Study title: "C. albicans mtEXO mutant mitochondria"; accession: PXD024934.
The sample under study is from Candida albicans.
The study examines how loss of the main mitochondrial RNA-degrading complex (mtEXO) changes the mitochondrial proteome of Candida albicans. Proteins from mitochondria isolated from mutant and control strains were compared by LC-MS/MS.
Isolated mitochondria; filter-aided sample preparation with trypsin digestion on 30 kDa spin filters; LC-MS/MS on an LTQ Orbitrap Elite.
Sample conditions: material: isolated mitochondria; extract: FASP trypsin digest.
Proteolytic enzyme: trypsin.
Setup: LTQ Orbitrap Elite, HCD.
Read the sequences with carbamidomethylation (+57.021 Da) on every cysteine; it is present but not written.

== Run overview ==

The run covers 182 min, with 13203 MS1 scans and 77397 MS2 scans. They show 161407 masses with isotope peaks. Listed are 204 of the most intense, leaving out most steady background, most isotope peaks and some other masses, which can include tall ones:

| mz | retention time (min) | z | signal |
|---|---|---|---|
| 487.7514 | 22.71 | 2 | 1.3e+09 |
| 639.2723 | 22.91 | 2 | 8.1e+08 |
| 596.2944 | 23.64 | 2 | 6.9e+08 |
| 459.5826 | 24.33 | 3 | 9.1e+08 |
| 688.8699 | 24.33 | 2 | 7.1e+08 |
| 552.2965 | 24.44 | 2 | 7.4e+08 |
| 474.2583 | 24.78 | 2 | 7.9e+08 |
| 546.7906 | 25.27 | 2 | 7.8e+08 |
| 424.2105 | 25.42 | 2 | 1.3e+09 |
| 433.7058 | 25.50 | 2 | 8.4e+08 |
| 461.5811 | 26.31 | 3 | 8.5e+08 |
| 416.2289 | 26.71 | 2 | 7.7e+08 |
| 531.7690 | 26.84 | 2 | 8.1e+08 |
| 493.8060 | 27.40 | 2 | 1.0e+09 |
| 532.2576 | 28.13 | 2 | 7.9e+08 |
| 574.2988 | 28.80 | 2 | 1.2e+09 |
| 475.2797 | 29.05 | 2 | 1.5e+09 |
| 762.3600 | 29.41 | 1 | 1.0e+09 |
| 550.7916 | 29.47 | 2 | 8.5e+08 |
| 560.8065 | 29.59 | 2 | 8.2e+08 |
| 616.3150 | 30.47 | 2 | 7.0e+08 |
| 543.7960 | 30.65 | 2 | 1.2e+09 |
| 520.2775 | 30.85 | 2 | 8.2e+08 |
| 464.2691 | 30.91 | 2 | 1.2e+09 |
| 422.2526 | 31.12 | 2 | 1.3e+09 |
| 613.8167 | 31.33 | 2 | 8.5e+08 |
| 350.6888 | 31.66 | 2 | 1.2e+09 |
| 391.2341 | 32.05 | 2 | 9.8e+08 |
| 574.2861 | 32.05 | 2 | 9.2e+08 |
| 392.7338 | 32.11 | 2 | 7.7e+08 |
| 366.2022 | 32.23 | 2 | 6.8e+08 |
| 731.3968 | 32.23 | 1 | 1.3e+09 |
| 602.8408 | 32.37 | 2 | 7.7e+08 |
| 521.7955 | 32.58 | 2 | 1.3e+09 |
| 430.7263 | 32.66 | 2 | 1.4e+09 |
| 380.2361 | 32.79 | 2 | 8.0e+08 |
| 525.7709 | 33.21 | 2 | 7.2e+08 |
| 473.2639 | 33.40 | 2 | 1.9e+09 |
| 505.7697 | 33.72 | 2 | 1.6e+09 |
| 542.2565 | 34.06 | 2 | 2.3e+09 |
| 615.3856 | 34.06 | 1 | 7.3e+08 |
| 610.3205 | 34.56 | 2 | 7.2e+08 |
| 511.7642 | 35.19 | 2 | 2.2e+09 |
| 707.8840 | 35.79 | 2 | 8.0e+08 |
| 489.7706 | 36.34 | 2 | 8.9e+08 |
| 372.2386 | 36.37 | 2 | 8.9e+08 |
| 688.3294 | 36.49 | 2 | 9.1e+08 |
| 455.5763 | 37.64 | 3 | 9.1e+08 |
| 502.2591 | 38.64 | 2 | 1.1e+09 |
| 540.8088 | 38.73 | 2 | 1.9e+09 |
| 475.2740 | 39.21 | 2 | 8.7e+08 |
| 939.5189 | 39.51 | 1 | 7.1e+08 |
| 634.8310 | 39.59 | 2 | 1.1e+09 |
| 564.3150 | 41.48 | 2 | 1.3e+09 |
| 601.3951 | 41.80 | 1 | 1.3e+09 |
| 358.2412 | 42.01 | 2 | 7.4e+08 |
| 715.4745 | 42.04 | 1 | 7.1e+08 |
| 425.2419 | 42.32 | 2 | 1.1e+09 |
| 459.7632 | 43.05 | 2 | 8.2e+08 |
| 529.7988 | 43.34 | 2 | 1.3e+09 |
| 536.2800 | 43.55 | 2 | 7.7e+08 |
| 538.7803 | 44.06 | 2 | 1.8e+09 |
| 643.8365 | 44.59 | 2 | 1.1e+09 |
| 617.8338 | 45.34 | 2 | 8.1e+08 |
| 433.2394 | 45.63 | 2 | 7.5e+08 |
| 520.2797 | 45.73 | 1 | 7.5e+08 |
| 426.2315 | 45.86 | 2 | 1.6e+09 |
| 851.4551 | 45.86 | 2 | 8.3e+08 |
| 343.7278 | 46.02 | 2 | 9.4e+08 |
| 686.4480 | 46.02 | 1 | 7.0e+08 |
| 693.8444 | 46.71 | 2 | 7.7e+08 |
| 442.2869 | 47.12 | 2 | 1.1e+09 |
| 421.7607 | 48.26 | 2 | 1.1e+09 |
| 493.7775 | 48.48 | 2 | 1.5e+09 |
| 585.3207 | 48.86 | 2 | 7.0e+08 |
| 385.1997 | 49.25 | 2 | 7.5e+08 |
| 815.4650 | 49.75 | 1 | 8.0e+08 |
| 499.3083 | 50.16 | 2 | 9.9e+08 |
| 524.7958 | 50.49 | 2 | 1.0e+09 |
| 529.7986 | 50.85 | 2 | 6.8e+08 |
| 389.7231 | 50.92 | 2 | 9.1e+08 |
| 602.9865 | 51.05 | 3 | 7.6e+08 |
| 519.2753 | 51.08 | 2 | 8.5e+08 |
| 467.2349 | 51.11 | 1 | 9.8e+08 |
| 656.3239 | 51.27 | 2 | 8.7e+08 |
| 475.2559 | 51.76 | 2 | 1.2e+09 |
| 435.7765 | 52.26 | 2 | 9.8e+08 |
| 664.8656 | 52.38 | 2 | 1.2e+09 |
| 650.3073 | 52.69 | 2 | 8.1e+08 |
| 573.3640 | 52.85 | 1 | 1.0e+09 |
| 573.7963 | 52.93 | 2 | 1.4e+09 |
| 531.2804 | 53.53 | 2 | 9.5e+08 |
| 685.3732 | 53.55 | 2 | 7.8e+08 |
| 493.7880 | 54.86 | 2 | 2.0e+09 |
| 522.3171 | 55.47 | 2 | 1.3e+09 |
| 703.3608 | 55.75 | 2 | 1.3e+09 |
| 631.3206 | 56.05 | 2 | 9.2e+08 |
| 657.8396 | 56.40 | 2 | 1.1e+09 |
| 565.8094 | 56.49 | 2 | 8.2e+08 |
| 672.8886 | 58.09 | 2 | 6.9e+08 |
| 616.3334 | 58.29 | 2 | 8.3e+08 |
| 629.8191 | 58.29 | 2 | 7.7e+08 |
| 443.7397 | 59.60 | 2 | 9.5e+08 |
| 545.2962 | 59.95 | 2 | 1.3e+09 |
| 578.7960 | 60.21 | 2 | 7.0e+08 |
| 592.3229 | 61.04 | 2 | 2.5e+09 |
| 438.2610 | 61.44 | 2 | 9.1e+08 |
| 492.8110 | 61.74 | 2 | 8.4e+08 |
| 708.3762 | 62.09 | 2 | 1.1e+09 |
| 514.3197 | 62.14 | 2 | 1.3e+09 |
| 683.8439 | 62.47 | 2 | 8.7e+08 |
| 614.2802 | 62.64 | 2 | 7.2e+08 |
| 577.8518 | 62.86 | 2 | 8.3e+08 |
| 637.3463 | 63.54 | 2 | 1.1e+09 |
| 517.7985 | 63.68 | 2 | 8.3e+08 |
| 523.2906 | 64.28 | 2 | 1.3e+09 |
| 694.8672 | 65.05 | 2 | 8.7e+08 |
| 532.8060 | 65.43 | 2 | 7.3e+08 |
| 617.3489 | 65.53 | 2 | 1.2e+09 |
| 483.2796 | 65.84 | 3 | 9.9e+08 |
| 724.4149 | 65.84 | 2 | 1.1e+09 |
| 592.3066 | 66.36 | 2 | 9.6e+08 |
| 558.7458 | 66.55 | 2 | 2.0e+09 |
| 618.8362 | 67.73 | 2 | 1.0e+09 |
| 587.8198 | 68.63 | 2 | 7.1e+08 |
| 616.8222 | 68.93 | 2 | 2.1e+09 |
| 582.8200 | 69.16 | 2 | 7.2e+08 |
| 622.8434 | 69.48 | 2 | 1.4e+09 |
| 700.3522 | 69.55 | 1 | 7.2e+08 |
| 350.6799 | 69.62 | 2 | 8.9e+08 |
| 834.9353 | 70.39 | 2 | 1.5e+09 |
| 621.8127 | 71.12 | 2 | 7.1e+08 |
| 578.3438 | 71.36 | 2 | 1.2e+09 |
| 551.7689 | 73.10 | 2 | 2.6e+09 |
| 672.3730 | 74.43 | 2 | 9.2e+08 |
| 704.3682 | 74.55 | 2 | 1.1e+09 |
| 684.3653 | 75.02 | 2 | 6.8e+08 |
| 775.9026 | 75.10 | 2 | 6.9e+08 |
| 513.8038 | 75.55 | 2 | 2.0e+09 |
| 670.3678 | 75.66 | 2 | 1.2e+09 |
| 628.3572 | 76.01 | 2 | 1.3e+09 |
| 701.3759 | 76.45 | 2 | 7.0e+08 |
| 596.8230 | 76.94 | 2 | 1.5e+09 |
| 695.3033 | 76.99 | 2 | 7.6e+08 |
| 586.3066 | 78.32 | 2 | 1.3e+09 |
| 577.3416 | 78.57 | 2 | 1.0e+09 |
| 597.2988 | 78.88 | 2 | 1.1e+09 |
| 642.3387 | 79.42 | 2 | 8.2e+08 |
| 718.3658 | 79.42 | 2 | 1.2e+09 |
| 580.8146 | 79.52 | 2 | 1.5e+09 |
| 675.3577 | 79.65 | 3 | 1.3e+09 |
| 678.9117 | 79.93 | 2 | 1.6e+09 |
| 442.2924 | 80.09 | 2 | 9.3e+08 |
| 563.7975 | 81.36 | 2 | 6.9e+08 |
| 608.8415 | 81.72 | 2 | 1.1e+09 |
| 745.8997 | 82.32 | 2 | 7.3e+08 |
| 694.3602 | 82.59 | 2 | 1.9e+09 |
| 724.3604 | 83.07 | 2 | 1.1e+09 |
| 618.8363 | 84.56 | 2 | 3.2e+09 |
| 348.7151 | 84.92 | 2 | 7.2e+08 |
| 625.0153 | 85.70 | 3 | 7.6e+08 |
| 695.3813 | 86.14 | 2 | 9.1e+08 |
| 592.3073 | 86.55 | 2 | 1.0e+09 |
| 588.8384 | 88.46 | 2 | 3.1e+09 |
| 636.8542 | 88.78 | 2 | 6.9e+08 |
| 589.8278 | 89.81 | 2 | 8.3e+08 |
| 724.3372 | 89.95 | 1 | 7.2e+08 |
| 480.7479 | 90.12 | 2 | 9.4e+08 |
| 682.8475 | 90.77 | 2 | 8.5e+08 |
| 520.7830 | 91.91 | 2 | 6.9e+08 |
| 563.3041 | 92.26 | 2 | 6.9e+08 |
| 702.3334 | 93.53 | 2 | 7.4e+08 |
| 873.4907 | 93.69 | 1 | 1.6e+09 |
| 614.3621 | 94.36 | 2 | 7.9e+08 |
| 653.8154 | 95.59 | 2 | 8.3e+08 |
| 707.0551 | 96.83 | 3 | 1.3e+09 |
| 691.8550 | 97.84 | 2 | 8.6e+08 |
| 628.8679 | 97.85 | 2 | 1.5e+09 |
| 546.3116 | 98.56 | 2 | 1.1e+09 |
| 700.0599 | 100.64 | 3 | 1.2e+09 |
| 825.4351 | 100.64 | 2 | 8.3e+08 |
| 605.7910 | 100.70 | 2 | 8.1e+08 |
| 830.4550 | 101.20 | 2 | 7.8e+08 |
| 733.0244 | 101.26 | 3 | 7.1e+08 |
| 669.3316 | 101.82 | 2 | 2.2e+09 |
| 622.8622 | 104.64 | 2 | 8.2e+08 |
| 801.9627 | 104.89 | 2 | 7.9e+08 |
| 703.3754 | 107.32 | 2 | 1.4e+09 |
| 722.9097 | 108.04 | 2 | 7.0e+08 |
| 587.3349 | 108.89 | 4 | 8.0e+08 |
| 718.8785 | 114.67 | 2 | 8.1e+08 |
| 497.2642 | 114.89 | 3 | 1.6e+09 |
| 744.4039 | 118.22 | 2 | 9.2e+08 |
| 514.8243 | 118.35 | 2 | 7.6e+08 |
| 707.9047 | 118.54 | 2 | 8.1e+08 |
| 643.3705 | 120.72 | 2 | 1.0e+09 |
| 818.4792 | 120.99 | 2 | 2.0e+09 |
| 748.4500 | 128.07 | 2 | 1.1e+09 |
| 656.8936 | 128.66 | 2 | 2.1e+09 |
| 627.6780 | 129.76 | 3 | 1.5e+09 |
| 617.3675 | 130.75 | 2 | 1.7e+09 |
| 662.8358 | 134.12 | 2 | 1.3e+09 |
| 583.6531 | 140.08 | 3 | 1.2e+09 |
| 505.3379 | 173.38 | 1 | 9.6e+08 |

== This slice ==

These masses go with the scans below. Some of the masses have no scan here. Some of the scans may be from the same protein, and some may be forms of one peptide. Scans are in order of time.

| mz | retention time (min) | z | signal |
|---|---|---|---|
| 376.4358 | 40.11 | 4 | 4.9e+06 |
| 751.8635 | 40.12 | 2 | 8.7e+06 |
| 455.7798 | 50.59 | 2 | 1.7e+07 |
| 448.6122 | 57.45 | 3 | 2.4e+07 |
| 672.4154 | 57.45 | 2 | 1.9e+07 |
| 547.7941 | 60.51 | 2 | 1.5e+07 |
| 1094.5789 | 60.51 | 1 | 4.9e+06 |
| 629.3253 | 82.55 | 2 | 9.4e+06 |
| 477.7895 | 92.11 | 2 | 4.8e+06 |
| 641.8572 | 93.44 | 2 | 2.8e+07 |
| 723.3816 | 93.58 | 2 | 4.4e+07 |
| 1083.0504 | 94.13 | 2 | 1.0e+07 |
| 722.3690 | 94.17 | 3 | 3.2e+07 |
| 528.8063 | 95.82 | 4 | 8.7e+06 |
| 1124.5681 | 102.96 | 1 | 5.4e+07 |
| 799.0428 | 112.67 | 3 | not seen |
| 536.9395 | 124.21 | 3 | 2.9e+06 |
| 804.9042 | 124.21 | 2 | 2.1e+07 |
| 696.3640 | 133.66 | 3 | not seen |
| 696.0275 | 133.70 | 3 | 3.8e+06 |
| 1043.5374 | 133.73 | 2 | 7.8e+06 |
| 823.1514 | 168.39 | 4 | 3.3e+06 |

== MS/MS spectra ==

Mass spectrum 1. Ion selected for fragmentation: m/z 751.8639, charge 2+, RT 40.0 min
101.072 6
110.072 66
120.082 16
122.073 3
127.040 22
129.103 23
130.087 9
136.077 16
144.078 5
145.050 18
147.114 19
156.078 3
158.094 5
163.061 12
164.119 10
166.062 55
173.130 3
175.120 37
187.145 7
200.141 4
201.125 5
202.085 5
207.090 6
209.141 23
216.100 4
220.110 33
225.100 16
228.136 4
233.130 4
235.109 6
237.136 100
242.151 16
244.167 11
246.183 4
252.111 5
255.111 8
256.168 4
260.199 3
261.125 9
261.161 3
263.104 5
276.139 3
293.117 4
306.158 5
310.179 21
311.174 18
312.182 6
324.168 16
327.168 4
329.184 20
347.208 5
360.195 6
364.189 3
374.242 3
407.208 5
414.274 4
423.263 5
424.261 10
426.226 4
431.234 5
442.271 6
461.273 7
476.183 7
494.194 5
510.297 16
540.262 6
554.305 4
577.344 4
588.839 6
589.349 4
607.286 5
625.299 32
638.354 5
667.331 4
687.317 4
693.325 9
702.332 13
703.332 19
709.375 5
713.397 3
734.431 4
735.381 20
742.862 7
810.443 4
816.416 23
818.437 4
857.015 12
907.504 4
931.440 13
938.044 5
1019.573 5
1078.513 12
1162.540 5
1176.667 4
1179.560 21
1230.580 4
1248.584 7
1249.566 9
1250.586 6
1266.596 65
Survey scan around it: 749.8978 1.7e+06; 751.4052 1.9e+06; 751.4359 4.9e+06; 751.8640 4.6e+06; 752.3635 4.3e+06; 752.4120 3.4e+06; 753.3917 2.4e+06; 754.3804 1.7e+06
Matched peaks:
* 237.136 = b2
* 110.072 = immonium H
* 1266.596 = y10
* 175.120 = y1
* 816.416 = y6
* 209.141 = a2
* 1179.560 = y9
* 703.332 = y5
* 225.100 = internal-HS
* 136.077 = immonium Y
* 324.168 = b3
* 120.082 = immonium F
* 702.332 = y11²⁺
* 931.440 = y7
* 1078.513 = y8
* 693.325 = y11-H2O²⁺
* 1249.566 = y10-NH3
* 742.862 = prec-H2O²⁺
* 1248.584 = y10-H2O
* 540.262 = y4
* 235.109 = internal-FD-CO
* 312.182 = y2
* 207.090 = internal-HS-H2O
* 1162.540 = y9-NH3
* 306.158 = b3-H2O
* 263.104 = internal-FD
* 252.111 = internal-NH
* 407.208 = b4-H2O
* 158.094 = y1-NH3
* 426.226 = y3
* 687.317 = b6
Likeliest peptide: VHSTFDLYNNHR - 99%

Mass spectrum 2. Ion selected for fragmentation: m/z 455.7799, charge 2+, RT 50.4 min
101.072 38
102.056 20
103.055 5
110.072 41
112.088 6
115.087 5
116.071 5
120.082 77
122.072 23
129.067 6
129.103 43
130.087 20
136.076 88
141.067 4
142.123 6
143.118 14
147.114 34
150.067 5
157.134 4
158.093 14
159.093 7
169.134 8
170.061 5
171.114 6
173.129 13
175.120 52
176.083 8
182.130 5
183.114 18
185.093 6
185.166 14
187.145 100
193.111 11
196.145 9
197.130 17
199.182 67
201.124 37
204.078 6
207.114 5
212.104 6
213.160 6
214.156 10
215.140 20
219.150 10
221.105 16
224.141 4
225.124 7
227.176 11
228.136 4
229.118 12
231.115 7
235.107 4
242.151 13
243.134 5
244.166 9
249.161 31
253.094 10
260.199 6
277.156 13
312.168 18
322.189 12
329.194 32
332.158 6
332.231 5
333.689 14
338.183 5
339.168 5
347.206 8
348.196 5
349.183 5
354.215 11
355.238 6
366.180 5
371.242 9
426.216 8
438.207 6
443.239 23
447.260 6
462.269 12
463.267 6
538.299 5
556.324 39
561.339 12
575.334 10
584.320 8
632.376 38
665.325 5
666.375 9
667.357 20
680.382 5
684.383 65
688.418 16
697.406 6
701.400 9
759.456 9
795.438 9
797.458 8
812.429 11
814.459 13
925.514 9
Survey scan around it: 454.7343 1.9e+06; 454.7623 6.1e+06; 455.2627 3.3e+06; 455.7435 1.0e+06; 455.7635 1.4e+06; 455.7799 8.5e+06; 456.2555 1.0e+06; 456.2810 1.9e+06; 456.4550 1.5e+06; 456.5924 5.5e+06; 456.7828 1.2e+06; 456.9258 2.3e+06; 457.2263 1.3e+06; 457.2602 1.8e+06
Matched peaks:
* 199.182 = a2
* 684.383 = y6
* 175.120 = y1
* 556.324 = y5
* 101.072 = immonium Q
* 329.194 = y3
* 443.239 = y4
* 667.357 = y6-NH3
* 312.168 = y3-NH3
* 158.093 = y1-NH3
* 227.176 = b2
* 426.216 = y4-NH3
* 355.238 = b3
* 112.088 = immonium R-NH3
Likeliest peptide: LIQLNPGR - 99%
Probable second peptide in the scan: TLEVLDIHDGKK (3+), giving y1 147.114, b2 215.140, y3 332.231, y4 447.260, y5 584.320, y6 697.406, y7 812.429, y8 925.514

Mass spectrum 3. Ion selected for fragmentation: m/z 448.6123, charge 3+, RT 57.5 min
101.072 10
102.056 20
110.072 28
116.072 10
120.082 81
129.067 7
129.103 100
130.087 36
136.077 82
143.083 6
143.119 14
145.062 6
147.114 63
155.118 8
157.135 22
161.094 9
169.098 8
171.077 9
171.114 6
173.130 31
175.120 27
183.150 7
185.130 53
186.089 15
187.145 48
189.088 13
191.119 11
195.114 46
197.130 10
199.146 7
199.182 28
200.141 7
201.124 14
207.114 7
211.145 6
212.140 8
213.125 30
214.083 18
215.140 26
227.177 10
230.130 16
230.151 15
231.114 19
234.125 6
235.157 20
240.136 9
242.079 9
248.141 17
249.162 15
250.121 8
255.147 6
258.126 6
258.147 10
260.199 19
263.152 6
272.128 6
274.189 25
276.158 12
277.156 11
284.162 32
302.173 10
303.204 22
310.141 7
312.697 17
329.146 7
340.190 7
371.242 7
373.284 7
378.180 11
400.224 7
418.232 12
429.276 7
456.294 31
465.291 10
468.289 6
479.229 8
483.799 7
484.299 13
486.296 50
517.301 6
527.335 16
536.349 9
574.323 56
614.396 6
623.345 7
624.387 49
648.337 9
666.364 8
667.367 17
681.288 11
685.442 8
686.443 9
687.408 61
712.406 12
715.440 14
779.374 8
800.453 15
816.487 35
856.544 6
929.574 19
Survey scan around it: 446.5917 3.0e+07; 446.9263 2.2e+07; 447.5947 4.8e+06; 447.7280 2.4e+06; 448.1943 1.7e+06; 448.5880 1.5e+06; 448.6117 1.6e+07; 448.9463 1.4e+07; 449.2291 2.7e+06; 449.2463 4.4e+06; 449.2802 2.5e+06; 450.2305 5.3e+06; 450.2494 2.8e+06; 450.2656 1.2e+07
Matched peaks:
* 129.103 = y1-H2O
* 147.114 = y1
* 486.296 = y4
* 130.087 = y1-NH3
* 816.487 = y7
* 284.162 = b3-H2O
* 173.130 = a2
* 102.056 = immonium E
* 929.574 = y8
* 201.124 = b2
* 715.440 = y6
* 276.158 = y2
* 258.147 = y2-H2O
* 465.291 = y8²⁺
* 302.173 = b3
* 614.396 = y5
* 468.289 = y4-H2O
Likeliest peptide: LSTLLTTKPIEK - 99%

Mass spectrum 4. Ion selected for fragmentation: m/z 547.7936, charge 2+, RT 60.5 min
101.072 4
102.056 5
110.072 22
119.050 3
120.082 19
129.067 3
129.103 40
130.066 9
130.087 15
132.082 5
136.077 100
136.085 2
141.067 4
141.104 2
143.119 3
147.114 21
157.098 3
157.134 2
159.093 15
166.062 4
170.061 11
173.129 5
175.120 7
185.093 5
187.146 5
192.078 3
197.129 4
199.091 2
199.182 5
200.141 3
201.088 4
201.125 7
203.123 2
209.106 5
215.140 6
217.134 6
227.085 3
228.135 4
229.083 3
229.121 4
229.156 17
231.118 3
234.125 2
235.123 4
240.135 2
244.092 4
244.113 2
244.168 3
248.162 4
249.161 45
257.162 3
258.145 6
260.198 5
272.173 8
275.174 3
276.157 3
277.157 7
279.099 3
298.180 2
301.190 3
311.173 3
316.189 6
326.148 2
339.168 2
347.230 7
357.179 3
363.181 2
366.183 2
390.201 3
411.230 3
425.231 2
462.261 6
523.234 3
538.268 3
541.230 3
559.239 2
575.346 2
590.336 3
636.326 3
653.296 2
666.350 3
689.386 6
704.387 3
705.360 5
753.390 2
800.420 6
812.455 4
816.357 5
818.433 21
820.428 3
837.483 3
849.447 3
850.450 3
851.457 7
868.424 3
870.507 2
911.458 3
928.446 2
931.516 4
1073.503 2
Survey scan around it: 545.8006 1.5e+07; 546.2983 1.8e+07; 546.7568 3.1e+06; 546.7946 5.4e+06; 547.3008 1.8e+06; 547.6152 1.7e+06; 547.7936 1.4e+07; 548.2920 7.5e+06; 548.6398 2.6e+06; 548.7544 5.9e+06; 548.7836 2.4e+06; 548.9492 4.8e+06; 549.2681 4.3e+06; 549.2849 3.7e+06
Matched peaks:
* 136.077 = immonium Y
* 249.161 = a2
* 129.103 = y1-H2O
* 147.114 = y1
* 818.433 = y7
* 130.087 = y1-NH3
* 347.230 = y3
* 277.157 = b2
* 800.420 = y7-H2O
* 689.386 = y6
* 462.261 = y4
* 102.056 = immonium E
* 260.198 = y2
* 931.516 = y8
* 357.179 = internal-IEN
* 575.346 = y5
* 339.168 = internal-IEN-H2O
Likeliest peptide: YIENIDSIK - 99%

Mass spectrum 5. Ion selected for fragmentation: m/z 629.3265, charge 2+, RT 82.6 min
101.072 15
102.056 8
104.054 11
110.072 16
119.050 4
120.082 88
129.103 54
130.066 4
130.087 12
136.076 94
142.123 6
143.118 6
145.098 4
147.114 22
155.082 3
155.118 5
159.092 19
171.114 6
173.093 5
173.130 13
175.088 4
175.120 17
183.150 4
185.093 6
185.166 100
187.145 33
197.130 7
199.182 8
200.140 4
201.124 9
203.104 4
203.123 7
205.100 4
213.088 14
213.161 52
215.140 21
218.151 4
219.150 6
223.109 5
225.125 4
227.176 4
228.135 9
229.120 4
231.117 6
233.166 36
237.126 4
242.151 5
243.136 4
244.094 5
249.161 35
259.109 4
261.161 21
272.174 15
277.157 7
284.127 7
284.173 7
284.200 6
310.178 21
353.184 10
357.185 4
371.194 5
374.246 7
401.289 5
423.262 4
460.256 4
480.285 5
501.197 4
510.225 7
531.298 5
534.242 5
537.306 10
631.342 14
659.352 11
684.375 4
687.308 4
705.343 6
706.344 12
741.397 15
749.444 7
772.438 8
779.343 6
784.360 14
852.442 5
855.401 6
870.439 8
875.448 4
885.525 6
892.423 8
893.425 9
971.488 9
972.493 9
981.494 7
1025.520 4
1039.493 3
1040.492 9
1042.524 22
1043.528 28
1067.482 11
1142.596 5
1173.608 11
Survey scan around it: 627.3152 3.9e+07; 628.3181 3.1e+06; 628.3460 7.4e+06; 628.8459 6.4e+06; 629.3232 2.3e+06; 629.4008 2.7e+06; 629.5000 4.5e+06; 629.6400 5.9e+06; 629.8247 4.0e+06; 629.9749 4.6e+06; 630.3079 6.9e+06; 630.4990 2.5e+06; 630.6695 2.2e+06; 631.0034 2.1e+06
Matched peaks:
* 136.076 = immonium Y
* 249.161 = a2
* 310.178 = y2
* 102.056 = immonium E
* 981.494 = y8
* 277.157 = b2
* 423.262 = y3
Likeliest peptide: YIENIDSIKY - 25%; alternatively another sequence or form - 75%
Probable second peptide in the scan: FILVMTDPDAPSNSDHK (3+), giving y1 147.114, b2 261.161, y2 284.173, b3 374.246, y6 687.308, y7 784.360, y8 855.401, y10 1067.482

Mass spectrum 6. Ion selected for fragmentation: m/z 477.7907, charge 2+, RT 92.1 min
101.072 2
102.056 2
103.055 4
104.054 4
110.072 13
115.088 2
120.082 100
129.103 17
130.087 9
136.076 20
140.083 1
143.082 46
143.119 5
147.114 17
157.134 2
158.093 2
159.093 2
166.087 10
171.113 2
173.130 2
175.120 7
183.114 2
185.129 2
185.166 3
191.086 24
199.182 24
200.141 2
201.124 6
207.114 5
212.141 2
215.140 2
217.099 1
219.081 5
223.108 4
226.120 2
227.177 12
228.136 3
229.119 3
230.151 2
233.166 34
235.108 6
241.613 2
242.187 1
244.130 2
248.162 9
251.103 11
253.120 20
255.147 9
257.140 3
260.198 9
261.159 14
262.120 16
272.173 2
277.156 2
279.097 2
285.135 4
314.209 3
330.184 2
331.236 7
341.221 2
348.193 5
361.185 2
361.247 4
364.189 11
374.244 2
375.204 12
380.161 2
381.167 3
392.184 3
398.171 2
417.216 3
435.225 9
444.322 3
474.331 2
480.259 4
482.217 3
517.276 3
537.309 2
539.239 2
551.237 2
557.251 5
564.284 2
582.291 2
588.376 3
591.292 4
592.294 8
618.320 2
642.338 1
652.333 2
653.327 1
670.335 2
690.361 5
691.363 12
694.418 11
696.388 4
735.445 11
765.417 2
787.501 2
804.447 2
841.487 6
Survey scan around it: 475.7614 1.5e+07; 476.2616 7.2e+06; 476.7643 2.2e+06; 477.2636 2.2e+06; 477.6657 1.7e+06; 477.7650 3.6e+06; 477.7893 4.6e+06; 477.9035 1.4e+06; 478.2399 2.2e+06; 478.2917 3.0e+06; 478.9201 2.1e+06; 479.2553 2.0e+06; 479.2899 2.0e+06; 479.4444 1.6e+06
Matched peaks:
* 120.082 = immonium F
* 233.166 = a2
* 136.076 = immonium Y
* 147.114 = y1
* 129.103 = y1-H2O
* 261.159 = b2
* 694.418 = y6
* 364.189 = internal-SYL
* 130.087 = y1-NH3
* 435.225 = internal-SYLA
* 260.198 = y2
* 331.236 = y3
* 841.487 = y7
* 348.193 = b3
* 444.322 = y4
* 314.209 = y3-NH3
* 380.161 = internal-FSY-H2O
* 330.184 = b3-H2O
* 398.171 = internal-FSY
* 242.187 = y2-H2O
Likeliest peptide: IFSYLAIK - 99%

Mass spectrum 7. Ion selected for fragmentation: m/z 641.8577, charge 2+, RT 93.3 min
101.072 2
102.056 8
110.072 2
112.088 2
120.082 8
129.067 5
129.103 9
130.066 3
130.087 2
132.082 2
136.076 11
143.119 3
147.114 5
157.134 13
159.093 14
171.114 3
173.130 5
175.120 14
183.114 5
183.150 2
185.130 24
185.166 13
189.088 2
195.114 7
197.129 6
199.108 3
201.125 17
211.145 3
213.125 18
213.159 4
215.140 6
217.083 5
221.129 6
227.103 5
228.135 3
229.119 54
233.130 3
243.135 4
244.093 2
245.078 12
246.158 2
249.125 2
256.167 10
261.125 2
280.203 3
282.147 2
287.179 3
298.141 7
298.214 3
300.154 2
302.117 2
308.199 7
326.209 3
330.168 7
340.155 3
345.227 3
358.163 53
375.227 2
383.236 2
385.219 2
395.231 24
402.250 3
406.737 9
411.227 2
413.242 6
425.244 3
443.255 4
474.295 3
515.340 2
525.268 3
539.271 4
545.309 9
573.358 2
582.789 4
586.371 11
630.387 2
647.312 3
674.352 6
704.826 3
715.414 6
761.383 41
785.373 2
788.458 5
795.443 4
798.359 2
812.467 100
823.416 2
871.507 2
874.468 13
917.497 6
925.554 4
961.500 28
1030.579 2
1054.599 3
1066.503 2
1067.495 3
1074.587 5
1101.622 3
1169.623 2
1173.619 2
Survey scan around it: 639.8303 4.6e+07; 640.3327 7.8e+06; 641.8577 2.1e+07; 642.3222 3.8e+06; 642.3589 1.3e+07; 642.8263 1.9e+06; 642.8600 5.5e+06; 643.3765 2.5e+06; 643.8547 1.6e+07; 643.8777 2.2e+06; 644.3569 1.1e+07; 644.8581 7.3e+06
Matched peaks:
* 812.467 = y7
* 229.119 = b2
* 358.163 = b3
* 201.125 = a2
* 175.120 = y1
* 586.371 = y5
* 406.737 = y7²⁺
* 102.056 = immonium E
* 330.168 = a3
* 298.141 = internal-PEA
* 715.414 = y6
* 925.554 = y8
* 795.443 = y7-NH3
* 1054.599 = y9
* 402.250 = y3
* 340.155 = b3-H2O
* 525.268 = internal-PEAIN
* 385.219 = y3-NH3
* 1169.623 = y10
* 411.227 = internal-IPEA
* 112.088 = immonium R-NH3
Likeliest peptide: LDEIPEAINLR - 99%

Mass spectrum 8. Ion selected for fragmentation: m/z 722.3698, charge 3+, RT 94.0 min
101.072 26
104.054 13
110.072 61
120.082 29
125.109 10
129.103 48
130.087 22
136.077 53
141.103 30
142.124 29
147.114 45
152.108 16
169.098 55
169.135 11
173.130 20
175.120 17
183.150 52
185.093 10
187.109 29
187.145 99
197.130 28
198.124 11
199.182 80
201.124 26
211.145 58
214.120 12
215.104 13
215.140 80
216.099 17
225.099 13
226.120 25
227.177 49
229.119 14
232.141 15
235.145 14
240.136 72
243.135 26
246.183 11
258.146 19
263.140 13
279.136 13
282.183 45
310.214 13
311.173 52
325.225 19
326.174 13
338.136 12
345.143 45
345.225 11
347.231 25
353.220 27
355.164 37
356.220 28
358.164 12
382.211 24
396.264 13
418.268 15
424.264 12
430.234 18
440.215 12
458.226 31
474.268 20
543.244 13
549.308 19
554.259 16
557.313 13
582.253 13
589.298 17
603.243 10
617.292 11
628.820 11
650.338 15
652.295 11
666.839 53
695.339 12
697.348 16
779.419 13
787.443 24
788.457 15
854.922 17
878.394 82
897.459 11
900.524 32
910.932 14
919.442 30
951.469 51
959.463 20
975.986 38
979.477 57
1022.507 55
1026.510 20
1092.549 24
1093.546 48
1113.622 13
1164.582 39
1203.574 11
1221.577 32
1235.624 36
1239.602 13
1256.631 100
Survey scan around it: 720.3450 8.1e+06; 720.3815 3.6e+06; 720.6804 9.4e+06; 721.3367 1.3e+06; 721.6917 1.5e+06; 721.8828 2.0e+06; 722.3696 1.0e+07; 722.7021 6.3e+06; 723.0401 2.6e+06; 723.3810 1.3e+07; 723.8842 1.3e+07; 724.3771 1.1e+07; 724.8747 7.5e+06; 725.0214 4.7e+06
Matched peaks:
* 1256.631 = y11
* 187.145 = a2
* 215.140 = b2
* 110.072 = immonium H
* 975.986 = y17²⁺
* 919.442 = y16²⁺
* 197.130 = b2-H2O
* 101.072 = immonium Q
* 959.463 = y8
* 474.268 = y4
* 1026.510 = y18²⁺
* 589.298 = y5
* 854.922 = y15²⁺
* 175.120 = y1
* 697.348 = y12²⁺
* 232.141 = y2
* 310.214 = b3-H2O
* 1239.602 = y11-NH3
* 358.164 = internal-IED
* 628.820 = y11²⁺
* 345.225 = y3
Likeliest peptide: LTIEDLSHPSINQQDEIGR - 99%

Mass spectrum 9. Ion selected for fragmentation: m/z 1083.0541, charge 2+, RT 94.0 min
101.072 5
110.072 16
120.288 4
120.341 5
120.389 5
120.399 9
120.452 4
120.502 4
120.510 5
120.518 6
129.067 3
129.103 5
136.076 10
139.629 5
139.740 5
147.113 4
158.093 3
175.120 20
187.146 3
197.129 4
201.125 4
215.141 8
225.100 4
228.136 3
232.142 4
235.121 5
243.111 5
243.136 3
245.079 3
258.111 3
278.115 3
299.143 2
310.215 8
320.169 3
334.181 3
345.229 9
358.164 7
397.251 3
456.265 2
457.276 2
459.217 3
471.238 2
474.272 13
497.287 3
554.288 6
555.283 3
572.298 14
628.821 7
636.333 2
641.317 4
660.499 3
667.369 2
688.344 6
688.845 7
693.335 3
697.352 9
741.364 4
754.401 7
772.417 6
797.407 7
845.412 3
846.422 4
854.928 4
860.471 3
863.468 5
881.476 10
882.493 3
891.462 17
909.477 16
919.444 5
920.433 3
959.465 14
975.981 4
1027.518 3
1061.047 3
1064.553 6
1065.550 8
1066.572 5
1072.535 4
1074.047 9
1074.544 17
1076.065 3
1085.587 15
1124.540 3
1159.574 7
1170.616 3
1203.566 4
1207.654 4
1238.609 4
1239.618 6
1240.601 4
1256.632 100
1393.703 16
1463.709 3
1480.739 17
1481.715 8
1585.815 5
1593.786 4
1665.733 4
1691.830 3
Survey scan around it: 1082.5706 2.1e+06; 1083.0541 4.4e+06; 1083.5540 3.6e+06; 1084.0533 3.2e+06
The same neutral mass as scan 8, in a different charge state and at about the same time. Shared peaks include that scan's y4, y8, y11, y11²⁺, y12²⁺, y15²⁺, y16²⁺ and y17²⁺.
Matched peaks:
* 1256.632 = y11
* 175.120 = y1
* 1074.544 = prec-NH3²⁺
* 891.462 = b8-H2O
* 1480.739 = y13
* 909.477 = b8
* 1393.703 = y12
* 110.072 = immonium H
* 572.298 = b5
* 959.465 = y8
* 474.272 = y4
* 881.476 = a8
* 1074.047 = prec-H2O²⁺
* 345.229 = y3
* 697.352 = y12²⁺
* 310.215 = b3-H2O
* 215.141 = b2
* 754.401 = b7-H2O
* 797.407 = y14²⁺
* 1159.574 = y10
* 688.845 = y12-NH3²⁺
* 628.821 = y11²⁺
* 358.164 = internal-IED
* 554.288 = b5-H2O
* 1239.618 = y11-NH3
* 688.344 = y12-H2O²⁺
* 772.417 = b7
* 243.111 = internal-NQ
* 235.121 = internal-HP
* 919.444 = y16²⁺
* 101.072 = immonium Q
* 197.129 = b2-H2O
* 1072.535 = y9
* 201.125 = internal-LS
* 1238.609 = y11-H2O
* 1593.786 = y14
* 232.142 = y2
* 225.100 = internal-SH
* 846.422 = b15²⁺
* 854.928 = y15²⁺
* 975.981 = y17²⁺
* 1691.830 = b15
* 187.146 = a2
* 158.093 = y1-NH3
* 845.412 = y7
* 1463.709 = y13-NH3
* 243.136 = internal-IE
* 228.136 = internal-IN
* 245.079 = internal-ED
* 457.276 = b4
* 667.369 = b6-H2O
* 456.265 = y4-H2O
Likeliest peptide: LTIEDLSHPSINQQDEIGR - 99%

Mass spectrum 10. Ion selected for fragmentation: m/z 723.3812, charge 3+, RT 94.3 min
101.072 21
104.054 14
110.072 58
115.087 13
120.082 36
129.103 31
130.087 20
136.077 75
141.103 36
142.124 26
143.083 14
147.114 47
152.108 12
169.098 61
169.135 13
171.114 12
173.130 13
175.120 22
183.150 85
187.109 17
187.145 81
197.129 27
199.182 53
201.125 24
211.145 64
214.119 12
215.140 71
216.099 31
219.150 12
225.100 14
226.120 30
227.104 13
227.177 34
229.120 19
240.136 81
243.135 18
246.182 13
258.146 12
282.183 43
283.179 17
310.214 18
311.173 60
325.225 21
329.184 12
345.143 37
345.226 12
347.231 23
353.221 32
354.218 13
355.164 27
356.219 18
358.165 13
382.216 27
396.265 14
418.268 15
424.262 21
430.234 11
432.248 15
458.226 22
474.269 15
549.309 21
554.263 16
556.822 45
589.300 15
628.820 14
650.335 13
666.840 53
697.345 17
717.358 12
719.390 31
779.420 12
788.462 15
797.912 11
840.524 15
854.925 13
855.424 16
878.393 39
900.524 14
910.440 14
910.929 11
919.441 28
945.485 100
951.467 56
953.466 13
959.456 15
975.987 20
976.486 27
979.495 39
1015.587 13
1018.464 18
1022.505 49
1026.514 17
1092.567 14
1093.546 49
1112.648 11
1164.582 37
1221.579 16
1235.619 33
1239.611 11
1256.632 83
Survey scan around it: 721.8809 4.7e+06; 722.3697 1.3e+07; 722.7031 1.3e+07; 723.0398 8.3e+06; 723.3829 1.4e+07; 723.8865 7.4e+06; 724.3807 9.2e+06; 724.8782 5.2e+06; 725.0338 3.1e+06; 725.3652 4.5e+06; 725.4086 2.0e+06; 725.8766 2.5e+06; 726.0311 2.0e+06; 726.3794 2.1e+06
Matched peaks:
* 1256.632 = y11
* 187.145 = a2
* 215.140 = b2
* 110.072 = immonium H
* 1093.546 = b10
* 919.441 = y16²⁺
* 976.486 = y17²⁺ 13C
* 197.129 = b2-H2O
* 175.120 = y1
* 101.072 = immonium Q
* 975.987 = y17²⁺
* 310.214 = b3-H2O
* 1026.514 = y18²⁺
* 697.345 = y12²⁺
* 855.424 = y15²⁺ 13C
* 959.456 = y8
* 589.300 = y5
* 474.269 = y4
* 628.820 = y11²⁺
* 910.440 = y16-H2O²⁺
* 854.925 = y15²⁺
* 358.165 = internal-IED
* 345.226 = y3
* 717.358 = y6
* 1239.611 = y11-NH3
Likeliest peptide: LTIEDLSHPSINQQDEIGR at M+3 - 90%

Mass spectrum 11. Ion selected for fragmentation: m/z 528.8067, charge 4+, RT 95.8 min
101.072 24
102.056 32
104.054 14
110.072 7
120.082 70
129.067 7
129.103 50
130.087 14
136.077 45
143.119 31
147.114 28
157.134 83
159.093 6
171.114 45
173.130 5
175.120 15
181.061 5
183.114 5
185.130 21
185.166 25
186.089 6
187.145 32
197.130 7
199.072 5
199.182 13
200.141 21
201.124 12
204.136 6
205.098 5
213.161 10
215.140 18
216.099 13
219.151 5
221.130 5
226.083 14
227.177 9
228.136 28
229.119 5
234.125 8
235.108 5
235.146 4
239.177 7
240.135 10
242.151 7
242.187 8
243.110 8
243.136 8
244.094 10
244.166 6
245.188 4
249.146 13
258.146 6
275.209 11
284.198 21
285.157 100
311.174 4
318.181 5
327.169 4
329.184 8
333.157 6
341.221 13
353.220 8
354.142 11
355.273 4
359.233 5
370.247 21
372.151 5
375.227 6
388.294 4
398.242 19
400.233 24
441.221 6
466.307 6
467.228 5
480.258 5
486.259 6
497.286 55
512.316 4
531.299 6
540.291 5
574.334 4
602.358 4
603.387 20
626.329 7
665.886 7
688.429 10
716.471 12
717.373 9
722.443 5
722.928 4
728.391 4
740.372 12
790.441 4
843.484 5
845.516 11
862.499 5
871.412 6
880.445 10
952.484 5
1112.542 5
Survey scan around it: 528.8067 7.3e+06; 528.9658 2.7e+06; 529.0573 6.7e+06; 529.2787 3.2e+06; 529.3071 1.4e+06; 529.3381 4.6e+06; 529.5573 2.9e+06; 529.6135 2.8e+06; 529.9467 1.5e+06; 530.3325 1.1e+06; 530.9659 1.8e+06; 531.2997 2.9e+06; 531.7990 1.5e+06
Matched peaks:
* 157.134 = a2
* 129.103 = y1-H2O
* 102.056 = immonium E
* 147.114 = y1
* 101.072 = immonium Q
* 185.130 = b2
* 603.387 = y5
* 130.087 = y1-NH3
* 716.471 = y6
* 845.516 = y7
* 275.209 = y2
* 665.886 = y11²⁺
* 388.294 = y3
Likeliest peptide: AIENQIIKDELEISQIKK - 90%

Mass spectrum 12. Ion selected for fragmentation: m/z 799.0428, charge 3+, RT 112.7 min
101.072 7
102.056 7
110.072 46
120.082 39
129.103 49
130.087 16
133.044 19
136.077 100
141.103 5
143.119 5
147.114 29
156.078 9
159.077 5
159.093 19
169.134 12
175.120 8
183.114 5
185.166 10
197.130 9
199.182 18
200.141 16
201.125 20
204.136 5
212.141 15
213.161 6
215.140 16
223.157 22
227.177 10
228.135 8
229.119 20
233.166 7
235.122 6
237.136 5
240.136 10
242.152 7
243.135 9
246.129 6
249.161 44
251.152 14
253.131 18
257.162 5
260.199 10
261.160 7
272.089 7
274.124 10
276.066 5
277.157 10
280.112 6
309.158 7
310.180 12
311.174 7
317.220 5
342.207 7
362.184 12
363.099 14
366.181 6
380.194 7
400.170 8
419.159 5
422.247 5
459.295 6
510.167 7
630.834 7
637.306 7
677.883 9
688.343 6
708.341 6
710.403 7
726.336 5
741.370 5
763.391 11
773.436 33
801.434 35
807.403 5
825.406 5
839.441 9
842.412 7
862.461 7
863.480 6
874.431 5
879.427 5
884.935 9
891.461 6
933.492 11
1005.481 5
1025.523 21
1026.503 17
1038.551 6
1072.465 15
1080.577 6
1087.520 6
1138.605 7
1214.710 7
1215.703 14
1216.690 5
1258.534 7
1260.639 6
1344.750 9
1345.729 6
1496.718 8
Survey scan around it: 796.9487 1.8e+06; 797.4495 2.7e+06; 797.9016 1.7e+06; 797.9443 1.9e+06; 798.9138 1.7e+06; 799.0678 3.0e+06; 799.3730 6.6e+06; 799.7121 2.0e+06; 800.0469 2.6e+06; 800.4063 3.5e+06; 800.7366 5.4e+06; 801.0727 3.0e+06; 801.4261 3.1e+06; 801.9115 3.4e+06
Matched peaks:
* 136.077 = immonium Y
* 129.103 = y1-H2O
* 110.072 = immonium H
* 249.161 = a2
* 120.082 = immonium F
* 147.114 = y1
* 1025.523 = y8
* 159.093 = immonium W
* 133.044 = immonium C(cam)
* 130.087 = y1-NH3
* 363.099 = internal-SDC
* 260.199 = y2
* 277.157 = b2
* 839.441 = y7
* 1496.718 = y12
* 101.072 = immonium Q
* 102.056 = immonium E
* 710.403 = y6
* 1138.605 = y9
* 510.167 = internal-SDCF
* 459.295 = y4
Likeliest peptide: IYSDCFIDNEIWENHAQLK - 99%

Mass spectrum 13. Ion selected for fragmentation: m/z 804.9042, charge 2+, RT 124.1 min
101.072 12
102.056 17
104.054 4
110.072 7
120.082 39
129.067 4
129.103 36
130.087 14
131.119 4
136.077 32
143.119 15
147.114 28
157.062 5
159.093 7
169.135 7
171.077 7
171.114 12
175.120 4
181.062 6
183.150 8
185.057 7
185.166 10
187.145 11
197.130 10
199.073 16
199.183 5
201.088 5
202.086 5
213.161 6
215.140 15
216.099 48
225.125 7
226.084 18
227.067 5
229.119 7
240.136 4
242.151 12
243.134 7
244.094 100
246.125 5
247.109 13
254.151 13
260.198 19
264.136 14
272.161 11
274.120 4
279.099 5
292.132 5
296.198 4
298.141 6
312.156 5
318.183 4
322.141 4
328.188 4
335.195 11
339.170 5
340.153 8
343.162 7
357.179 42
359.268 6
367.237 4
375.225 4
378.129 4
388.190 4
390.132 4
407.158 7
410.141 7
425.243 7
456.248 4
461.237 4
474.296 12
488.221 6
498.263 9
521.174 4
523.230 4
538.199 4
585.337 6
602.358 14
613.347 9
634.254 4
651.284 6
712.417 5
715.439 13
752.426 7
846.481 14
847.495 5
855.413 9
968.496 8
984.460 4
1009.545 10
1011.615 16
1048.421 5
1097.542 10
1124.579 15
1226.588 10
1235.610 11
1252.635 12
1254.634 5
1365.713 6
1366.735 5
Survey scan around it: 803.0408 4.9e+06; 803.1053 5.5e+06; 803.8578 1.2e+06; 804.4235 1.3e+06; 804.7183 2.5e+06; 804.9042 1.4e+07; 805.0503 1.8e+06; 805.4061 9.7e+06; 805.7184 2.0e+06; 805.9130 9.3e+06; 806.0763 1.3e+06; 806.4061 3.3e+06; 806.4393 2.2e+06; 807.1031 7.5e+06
Matched peaks:
* 244.094 = b2
* 216.099 = a2
* 357.179 = b3
* 129.103 = y1-H2O
* 136.077 = immonium Y
* 147.114 = y1
* 260.198 = y2
* 226.084 = b2-H2O
* 102.056 = immonium E
* 215.140 = internal-EI-CO
* 1124.579 = y9
* 602.358 = y5
* 130.087 = y1-NH3
* 846.481 = y7
* 715.439 = y6
* 474.296 = y4
* 1252.635 = y10
* 242.151 = internal-IQ
* 101.072 = immonium Q
* 1235.610 = y10-NH3
* 1009.545 = y8
* 185.166 = internal-VL-CO
* 340.153 = b3-NH3
* 243.134 = internal-EI
* 407.158 = internal-QDY
* 225.125 = internal-EI-H2O
* 410.141 = internal-DYM
* 343.162 = internal-QDV
* 213.161 = internal-VL
* 488.221 = internal-MIQD
* 1365.713 = y11
* 359.268 = y3
* 227.067 = b2-NH3
* 279.099 = internal-DY
* 339.170 = b3-H2O
* 328.188 = internal-DVL
* 104.054 = immonium M
* 538.199 = internal-QDYM
* 456.248 = internal-IQDV
Likeliest peptide: NEIQDYMIQDVLK - 99%

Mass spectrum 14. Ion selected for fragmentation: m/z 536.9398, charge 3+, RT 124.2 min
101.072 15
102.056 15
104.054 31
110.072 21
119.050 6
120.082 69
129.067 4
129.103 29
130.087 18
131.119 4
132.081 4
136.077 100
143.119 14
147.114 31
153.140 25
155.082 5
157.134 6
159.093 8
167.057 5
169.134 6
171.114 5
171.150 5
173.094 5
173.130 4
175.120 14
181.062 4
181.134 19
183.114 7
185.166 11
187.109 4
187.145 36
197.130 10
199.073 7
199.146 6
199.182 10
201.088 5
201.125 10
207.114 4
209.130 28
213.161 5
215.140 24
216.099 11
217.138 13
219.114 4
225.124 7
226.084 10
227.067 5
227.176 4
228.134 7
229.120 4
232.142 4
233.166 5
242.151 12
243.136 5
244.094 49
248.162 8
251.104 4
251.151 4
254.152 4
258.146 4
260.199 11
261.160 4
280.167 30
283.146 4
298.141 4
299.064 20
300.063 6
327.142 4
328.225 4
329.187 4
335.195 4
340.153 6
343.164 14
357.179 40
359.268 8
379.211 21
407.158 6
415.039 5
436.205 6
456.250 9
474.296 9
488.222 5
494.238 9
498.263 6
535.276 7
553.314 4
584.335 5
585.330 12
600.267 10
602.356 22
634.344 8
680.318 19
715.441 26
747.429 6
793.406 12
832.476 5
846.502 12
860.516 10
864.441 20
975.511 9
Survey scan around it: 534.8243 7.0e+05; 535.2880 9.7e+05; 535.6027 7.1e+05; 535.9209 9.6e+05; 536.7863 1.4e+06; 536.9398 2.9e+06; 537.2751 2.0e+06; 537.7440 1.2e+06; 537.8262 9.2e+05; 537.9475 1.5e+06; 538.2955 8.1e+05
Same neutral mass as scan 13, in a different charge state and at about the same time. Recurring here: that scan's b2, b3, y1, y2, y3, y4, y5 and y6.
Matched peaks:
* 136.077 = immonium Y
* 244.094 = b2
* 357.179 = b3
* 104.054 = immonium M
* 147.114 = y1
* 129.103 = y1-H2O
* 715.441 = y6
* 602.356 = y5
* 130.087 = y1-NH3
* 101.072 = immonium Q
* 102.056 = immonium E
* 343.164 = internal-QDV
* 585.330 = y5-NH3
* 216.099 = a2
* 260.199 = y2
* 226.084 = b2-H2O
* 600.267 = b5
* 474.296 = y4
* 456.250 = internal-IQDV
* 359.268 = y3
* 340.153 = b3-NH3
* 407.158 = internal-QDY
* 227.067 = b2-NH3
* 488.222 = internal-MIQD
* 329.187 = a3
Likeliest peptide: NEIQDYMIQDVLK - 99%

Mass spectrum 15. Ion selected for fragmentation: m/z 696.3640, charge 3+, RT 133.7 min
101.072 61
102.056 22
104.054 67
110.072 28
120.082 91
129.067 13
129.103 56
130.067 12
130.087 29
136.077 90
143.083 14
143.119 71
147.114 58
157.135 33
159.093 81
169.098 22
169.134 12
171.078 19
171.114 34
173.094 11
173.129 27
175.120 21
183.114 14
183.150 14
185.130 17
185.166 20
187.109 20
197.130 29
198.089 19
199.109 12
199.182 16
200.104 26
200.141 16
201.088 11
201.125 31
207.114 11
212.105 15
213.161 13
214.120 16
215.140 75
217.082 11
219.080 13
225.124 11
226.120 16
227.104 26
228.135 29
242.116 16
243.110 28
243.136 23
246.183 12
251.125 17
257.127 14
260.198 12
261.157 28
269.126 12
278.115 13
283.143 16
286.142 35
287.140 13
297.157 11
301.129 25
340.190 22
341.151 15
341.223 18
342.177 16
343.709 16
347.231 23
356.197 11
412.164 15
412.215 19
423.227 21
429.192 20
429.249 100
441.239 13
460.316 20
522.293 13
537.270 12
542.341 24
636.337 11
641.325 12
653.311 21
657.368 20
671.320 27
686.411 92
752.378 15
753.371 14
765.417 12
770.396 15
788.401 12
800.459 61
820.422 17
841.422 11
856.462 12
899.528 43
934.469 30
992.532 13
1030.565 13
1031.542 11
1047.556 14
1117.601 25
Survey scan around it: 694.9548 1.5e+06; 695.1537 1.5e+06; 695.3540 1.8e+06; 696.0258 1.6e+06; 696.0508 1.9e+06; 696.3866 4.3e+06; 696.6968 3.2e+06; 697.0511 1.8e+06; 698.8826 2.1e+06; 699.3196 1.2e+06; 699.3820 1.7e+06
Matched peaks:
* 686.411 = y6
* 159.093 = immonium W
* 215.140 = a2
* 104.054 = immonium M
* 800.459 = y7
* 101.072 = immonium Q
* 147.114 = y1
* 129.103 = y1-H2O
* 899.528 = y8
* 130.087 = y1-NH3
* 671.320 = b5
* 1117.601 = y10
* 243.136 = b2
* 347.231 = y3
* 340.190 = internal-PEL
* 102.056 = a1
* 653.311 = b5-H2O
* 460.316 = y4
* 429.192 = internal-WNQ
* 820.422 = y15-H2O²⁺
* 343.709 = y6²⁺
* 342.177 = internal-NQV
* 752.378 = b6-H2O
* 770.396 = b6
* 753.371 = b6-NH3
* 1030.565 = y9
* 441.239 = internal-PELT
* 246.183 = y2
* 841.422 = b7
* 225.124 = b2-H2O
Likeliest peptide: EIWNQVAQSMVNPELTVK at M+1 - 99%

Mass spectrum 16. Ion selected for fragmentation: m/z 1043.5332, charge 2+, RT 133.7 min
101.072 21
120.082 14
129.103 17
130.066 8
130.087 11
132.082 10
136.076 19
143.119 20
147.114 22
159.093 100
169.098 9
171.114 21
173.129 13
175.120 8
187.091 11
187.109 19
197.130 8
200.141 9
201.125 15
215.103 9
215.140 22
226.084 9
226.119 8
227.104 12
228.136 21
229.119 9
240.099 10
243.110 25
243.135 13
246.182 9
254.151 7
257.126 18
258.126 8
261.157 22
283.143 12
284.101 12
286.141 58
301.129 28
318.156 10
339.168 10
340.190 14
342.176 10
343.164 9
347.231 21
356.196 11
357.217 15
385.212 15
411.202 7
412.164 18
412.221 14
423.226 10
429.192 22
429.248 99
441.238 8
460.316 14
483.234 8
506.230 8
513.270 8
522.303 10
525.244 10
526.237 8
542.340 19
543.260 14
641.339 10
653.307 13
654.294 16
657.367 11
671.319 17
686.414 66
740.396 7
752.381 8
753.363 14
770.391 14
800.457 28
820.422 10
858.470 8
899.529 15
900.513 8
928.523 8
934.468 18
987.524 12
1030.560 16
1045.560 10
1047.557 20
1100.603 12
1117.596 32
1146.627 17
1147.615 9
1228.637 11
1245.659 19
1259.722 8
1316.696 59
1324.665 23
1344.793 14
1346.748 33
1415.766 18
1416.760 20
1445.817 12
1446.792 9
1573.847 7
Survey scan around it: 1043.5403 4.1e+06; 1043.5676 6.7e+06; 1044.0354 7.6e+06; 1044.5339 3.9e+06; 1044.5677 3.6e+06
Matched peaks:
* 159.093 = immonium W
* 686.414 = y6
* 1316.696 = y12
* 1117.596 = y10
* 800.457 = y7
* 429.192 = internal-WNQ
* 215.140 = a2
* 147.114 = y1
* 101.072 = immonium Q
* 347.231 = y3
* 1416.760 = y13 13C
* 1245.659 = y11
* 1415.766 = y13
* 129.103 = y1-H2O
* 671.319 = b5
* 1030.560 = y9
* 654.294 = b5-NH3
* 899.529 = y8
* 770.391 = b6
* 543.260 = b4
* 340.190 = internal-PEL
* 753.363 = b6-NH3
* 460.316 = y4
* 653.307 = b5-H2O
* 243.135 = b2
* 130.087 = y1-NH3
* 1228.637 = y11-NH3
* 525.244 = b4-H2O
* 246.182 = y2
* 441.238 = internal-PELT
* 526.237 = b4-NH3
* 752.381 = b6-H2O
* 411.202 = b3-H2O
Likeliest peptide: EIWNQVAQSMVNPELTVK - 90%

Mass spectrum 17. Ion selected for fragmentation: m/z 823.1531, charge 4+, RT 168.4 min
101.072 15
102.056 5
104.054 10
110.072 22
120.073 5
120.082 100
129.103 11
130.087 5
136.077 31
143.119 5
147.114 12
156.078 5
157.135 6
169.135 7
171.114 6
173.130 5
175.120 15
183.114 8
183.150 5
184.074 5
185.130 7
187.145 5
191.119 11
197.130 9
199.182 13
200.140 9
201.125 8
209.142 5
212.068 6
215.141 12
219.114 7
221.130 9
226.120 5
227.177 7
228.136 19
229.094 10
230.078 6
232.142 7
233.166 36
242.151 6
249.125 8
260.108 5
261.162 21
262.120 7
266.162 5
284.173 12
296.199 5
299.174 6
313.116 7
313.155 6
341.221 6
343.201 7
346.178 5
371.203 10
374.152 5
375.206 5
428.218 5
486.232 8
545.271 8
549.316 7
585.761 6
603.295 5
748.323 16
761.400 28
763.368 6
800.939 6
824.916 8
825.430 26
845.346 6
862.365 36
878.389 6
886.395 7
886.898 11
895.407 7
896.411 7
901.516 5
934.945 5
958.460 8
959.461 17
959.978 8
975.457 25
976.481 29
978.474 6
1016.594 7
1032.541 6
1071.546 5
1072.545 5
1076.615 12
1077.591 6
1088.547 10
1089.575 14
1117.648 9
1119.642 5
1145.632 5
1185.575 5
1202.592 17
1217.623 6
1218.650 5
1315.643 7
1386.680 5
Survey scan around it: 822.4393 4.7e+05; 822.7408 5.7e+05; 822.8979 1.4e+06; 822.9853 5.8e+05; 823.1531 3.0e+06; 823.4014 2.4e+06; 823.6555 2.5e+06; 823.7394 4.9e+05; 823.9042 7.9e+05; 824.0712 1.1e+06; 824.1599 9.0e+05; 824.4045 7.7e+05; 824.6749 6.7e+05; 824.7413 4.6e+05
Matched peaks:
* 120.082 = immonium F
* 233.166 = a2
* 862.365 = y7
* 136.077 = immonium Y
* 975.457 = y8
* 110.072 = immonium H
* 261.162 = b2
* 228.136 = internal-QV
* 1202.592 = y10
* 748.323 = y6
* 101.072 = immonium Q
* 199.182 = internal-LL-CO
* 215.141 = internal-TI
* 147.114 = y1
* 284.173 = y2
* 129.103 = y1-H2O
* 886.898 = b15-NH3²⁺
* 1088.547 = y9
* 371.203 = y3
* 229.094 = internal-NN
* 104.054 = immonium M
* 200.140 = internal-QV-CO
* 197.130 = internal-TI-H2O
* 486.232 = y4
* 886.395 = b15-H2O²⁺
* 262.120 = internal-FN
* 895.407 = b15²⁺
* 227.177 = internal-LL
* 185.130 = internal-IA
* 1315.643 = y11
* 341.221 = internal-LNL
* 800.939 = y14²⁺
* 299.174 = internal-ALN
* 978.474 = b17-H2O²⁺
* 845.346 = y7-NH3
* 157.135 = internal-IA-CO
* 313.155 = internal-PQS
* 187.145 = internal-TI-CO
* 266.162 = y2-H2O
* 1185.575 = y10-NH3
* 1386.680 = y12
* 130.087 = y1-NH3
* 226.120 = internal-PQ
* 375.206 = b3
* 603.295 = b5
Likeliest peptide: LFNNNPQSMDHQVYTIALNLLNFDDSHK at M+1 - 98%

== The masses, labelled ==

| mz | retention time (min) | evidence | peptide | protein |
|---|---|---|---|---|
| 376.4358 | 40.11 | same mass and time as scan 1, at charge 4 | VHSTFDLYNNHR | Uncharacterized protein (A0A1D8PMA4) |
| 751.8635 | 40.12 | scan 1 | VHSTFDLYNNHR | Uncharacterized protein (A0A1D8PMA4) |
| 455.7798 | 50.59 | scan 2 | LIQLNPGR | Uncharacterized protein (A0A1D8PMA4) |
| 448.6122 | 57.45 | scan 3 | LSTLLTTKPIEK | Uncharacterized protein (A0A1D8PMA4) |
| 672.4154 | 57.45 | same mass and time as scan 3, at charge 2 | LSTLLTTKPIEK | Uncharacterized protein (A0A1D8PMA4) |
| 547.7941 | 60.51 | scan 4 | YIENIDSIK | Uncharacterized protein (A0A1D8PMA4) |
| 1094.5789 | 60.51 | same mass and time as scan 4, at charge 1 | YIENIDSIK | Uncharacterized protein (A0A1D8PMA4) |
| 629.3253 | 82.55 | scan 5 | YIENIDSIKY (only a guess) | Uncharacterized protein (A0A1D8PMA4), if the peptide is right |
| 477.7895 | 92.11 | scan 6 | IFSYLAIK | Uncharacterized protein (A0A1D8PMA4) |
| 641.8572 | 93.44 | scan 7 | LDEIPEAINLR | Uncharacterized protein (A0A1D8PMA4) |
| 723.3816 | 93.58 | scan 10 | LTIEDLSHPSINQQDEIGR at M+3 | Uncharacterized protein (A0A1D8PMA4) |
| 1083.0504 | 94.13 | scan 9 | LTIEDLSHPSINQQDEIGR | Uncharacterized protein (A0A1D8PMA4) |
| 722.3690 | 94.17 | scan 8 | LTIEDLSHPSINQQDEIGR | Uncharacterized protein (A0A1D8PMA4) |
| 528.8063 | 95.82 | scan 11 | AIENQIIKDELEISQIKK | Uncharacterized protein (A0A1D8PMA4) |
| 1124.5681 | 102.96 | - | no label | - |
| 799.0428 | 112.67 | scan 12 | IYSDCFIDNEIWENHAQLK | Uncharacterized protein (A0A1D8PMA4) |
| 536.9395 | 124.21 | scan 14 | NEIQDYMIQDVLK | Uncharacterized protein (A0A1D8PMA4) |
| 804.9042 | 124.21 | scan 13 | NEIQDYMIQDVLK | Uncharacterized protein (A0A1D8PMA4) |
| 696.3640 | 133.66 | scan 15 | EIWNQVAQSMVNPELTVK at M+1 | Uncharacterized protein (A0A1D8PMA4) |
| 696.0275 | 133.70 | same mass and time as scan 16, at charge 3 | EIWNQVAQSMVNPELTVK | Uncharacterized protein (A0A1D8PMA4) |
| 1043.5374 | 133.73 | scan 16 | EIWNQVAQSMVNPELTVK | Uncharacterized protein (A0A1D8PMA4) |
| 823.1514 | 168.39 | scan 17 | LFNNNPQSMDHQVYTIALNLLNFDDSHK at M+1 | Uncharacterized protein (A0A1D8PMA4) |

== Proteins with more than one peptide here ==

- Scans 1, 2, 3, 4, 6, 7, 8, 9, 10, 11, 12, 13, 14, 15, 16 and 17: 12 peptides of Uncharacterized protein (CAALFM_C405310WA, A0A1D8PMA4). These scans cover residues 24-54, 102-134, 236-263, 283-293, 335-342, 346-363, 431-448, 452-470 and 478-486 of its 487 residues. Scan 5 may belong here too.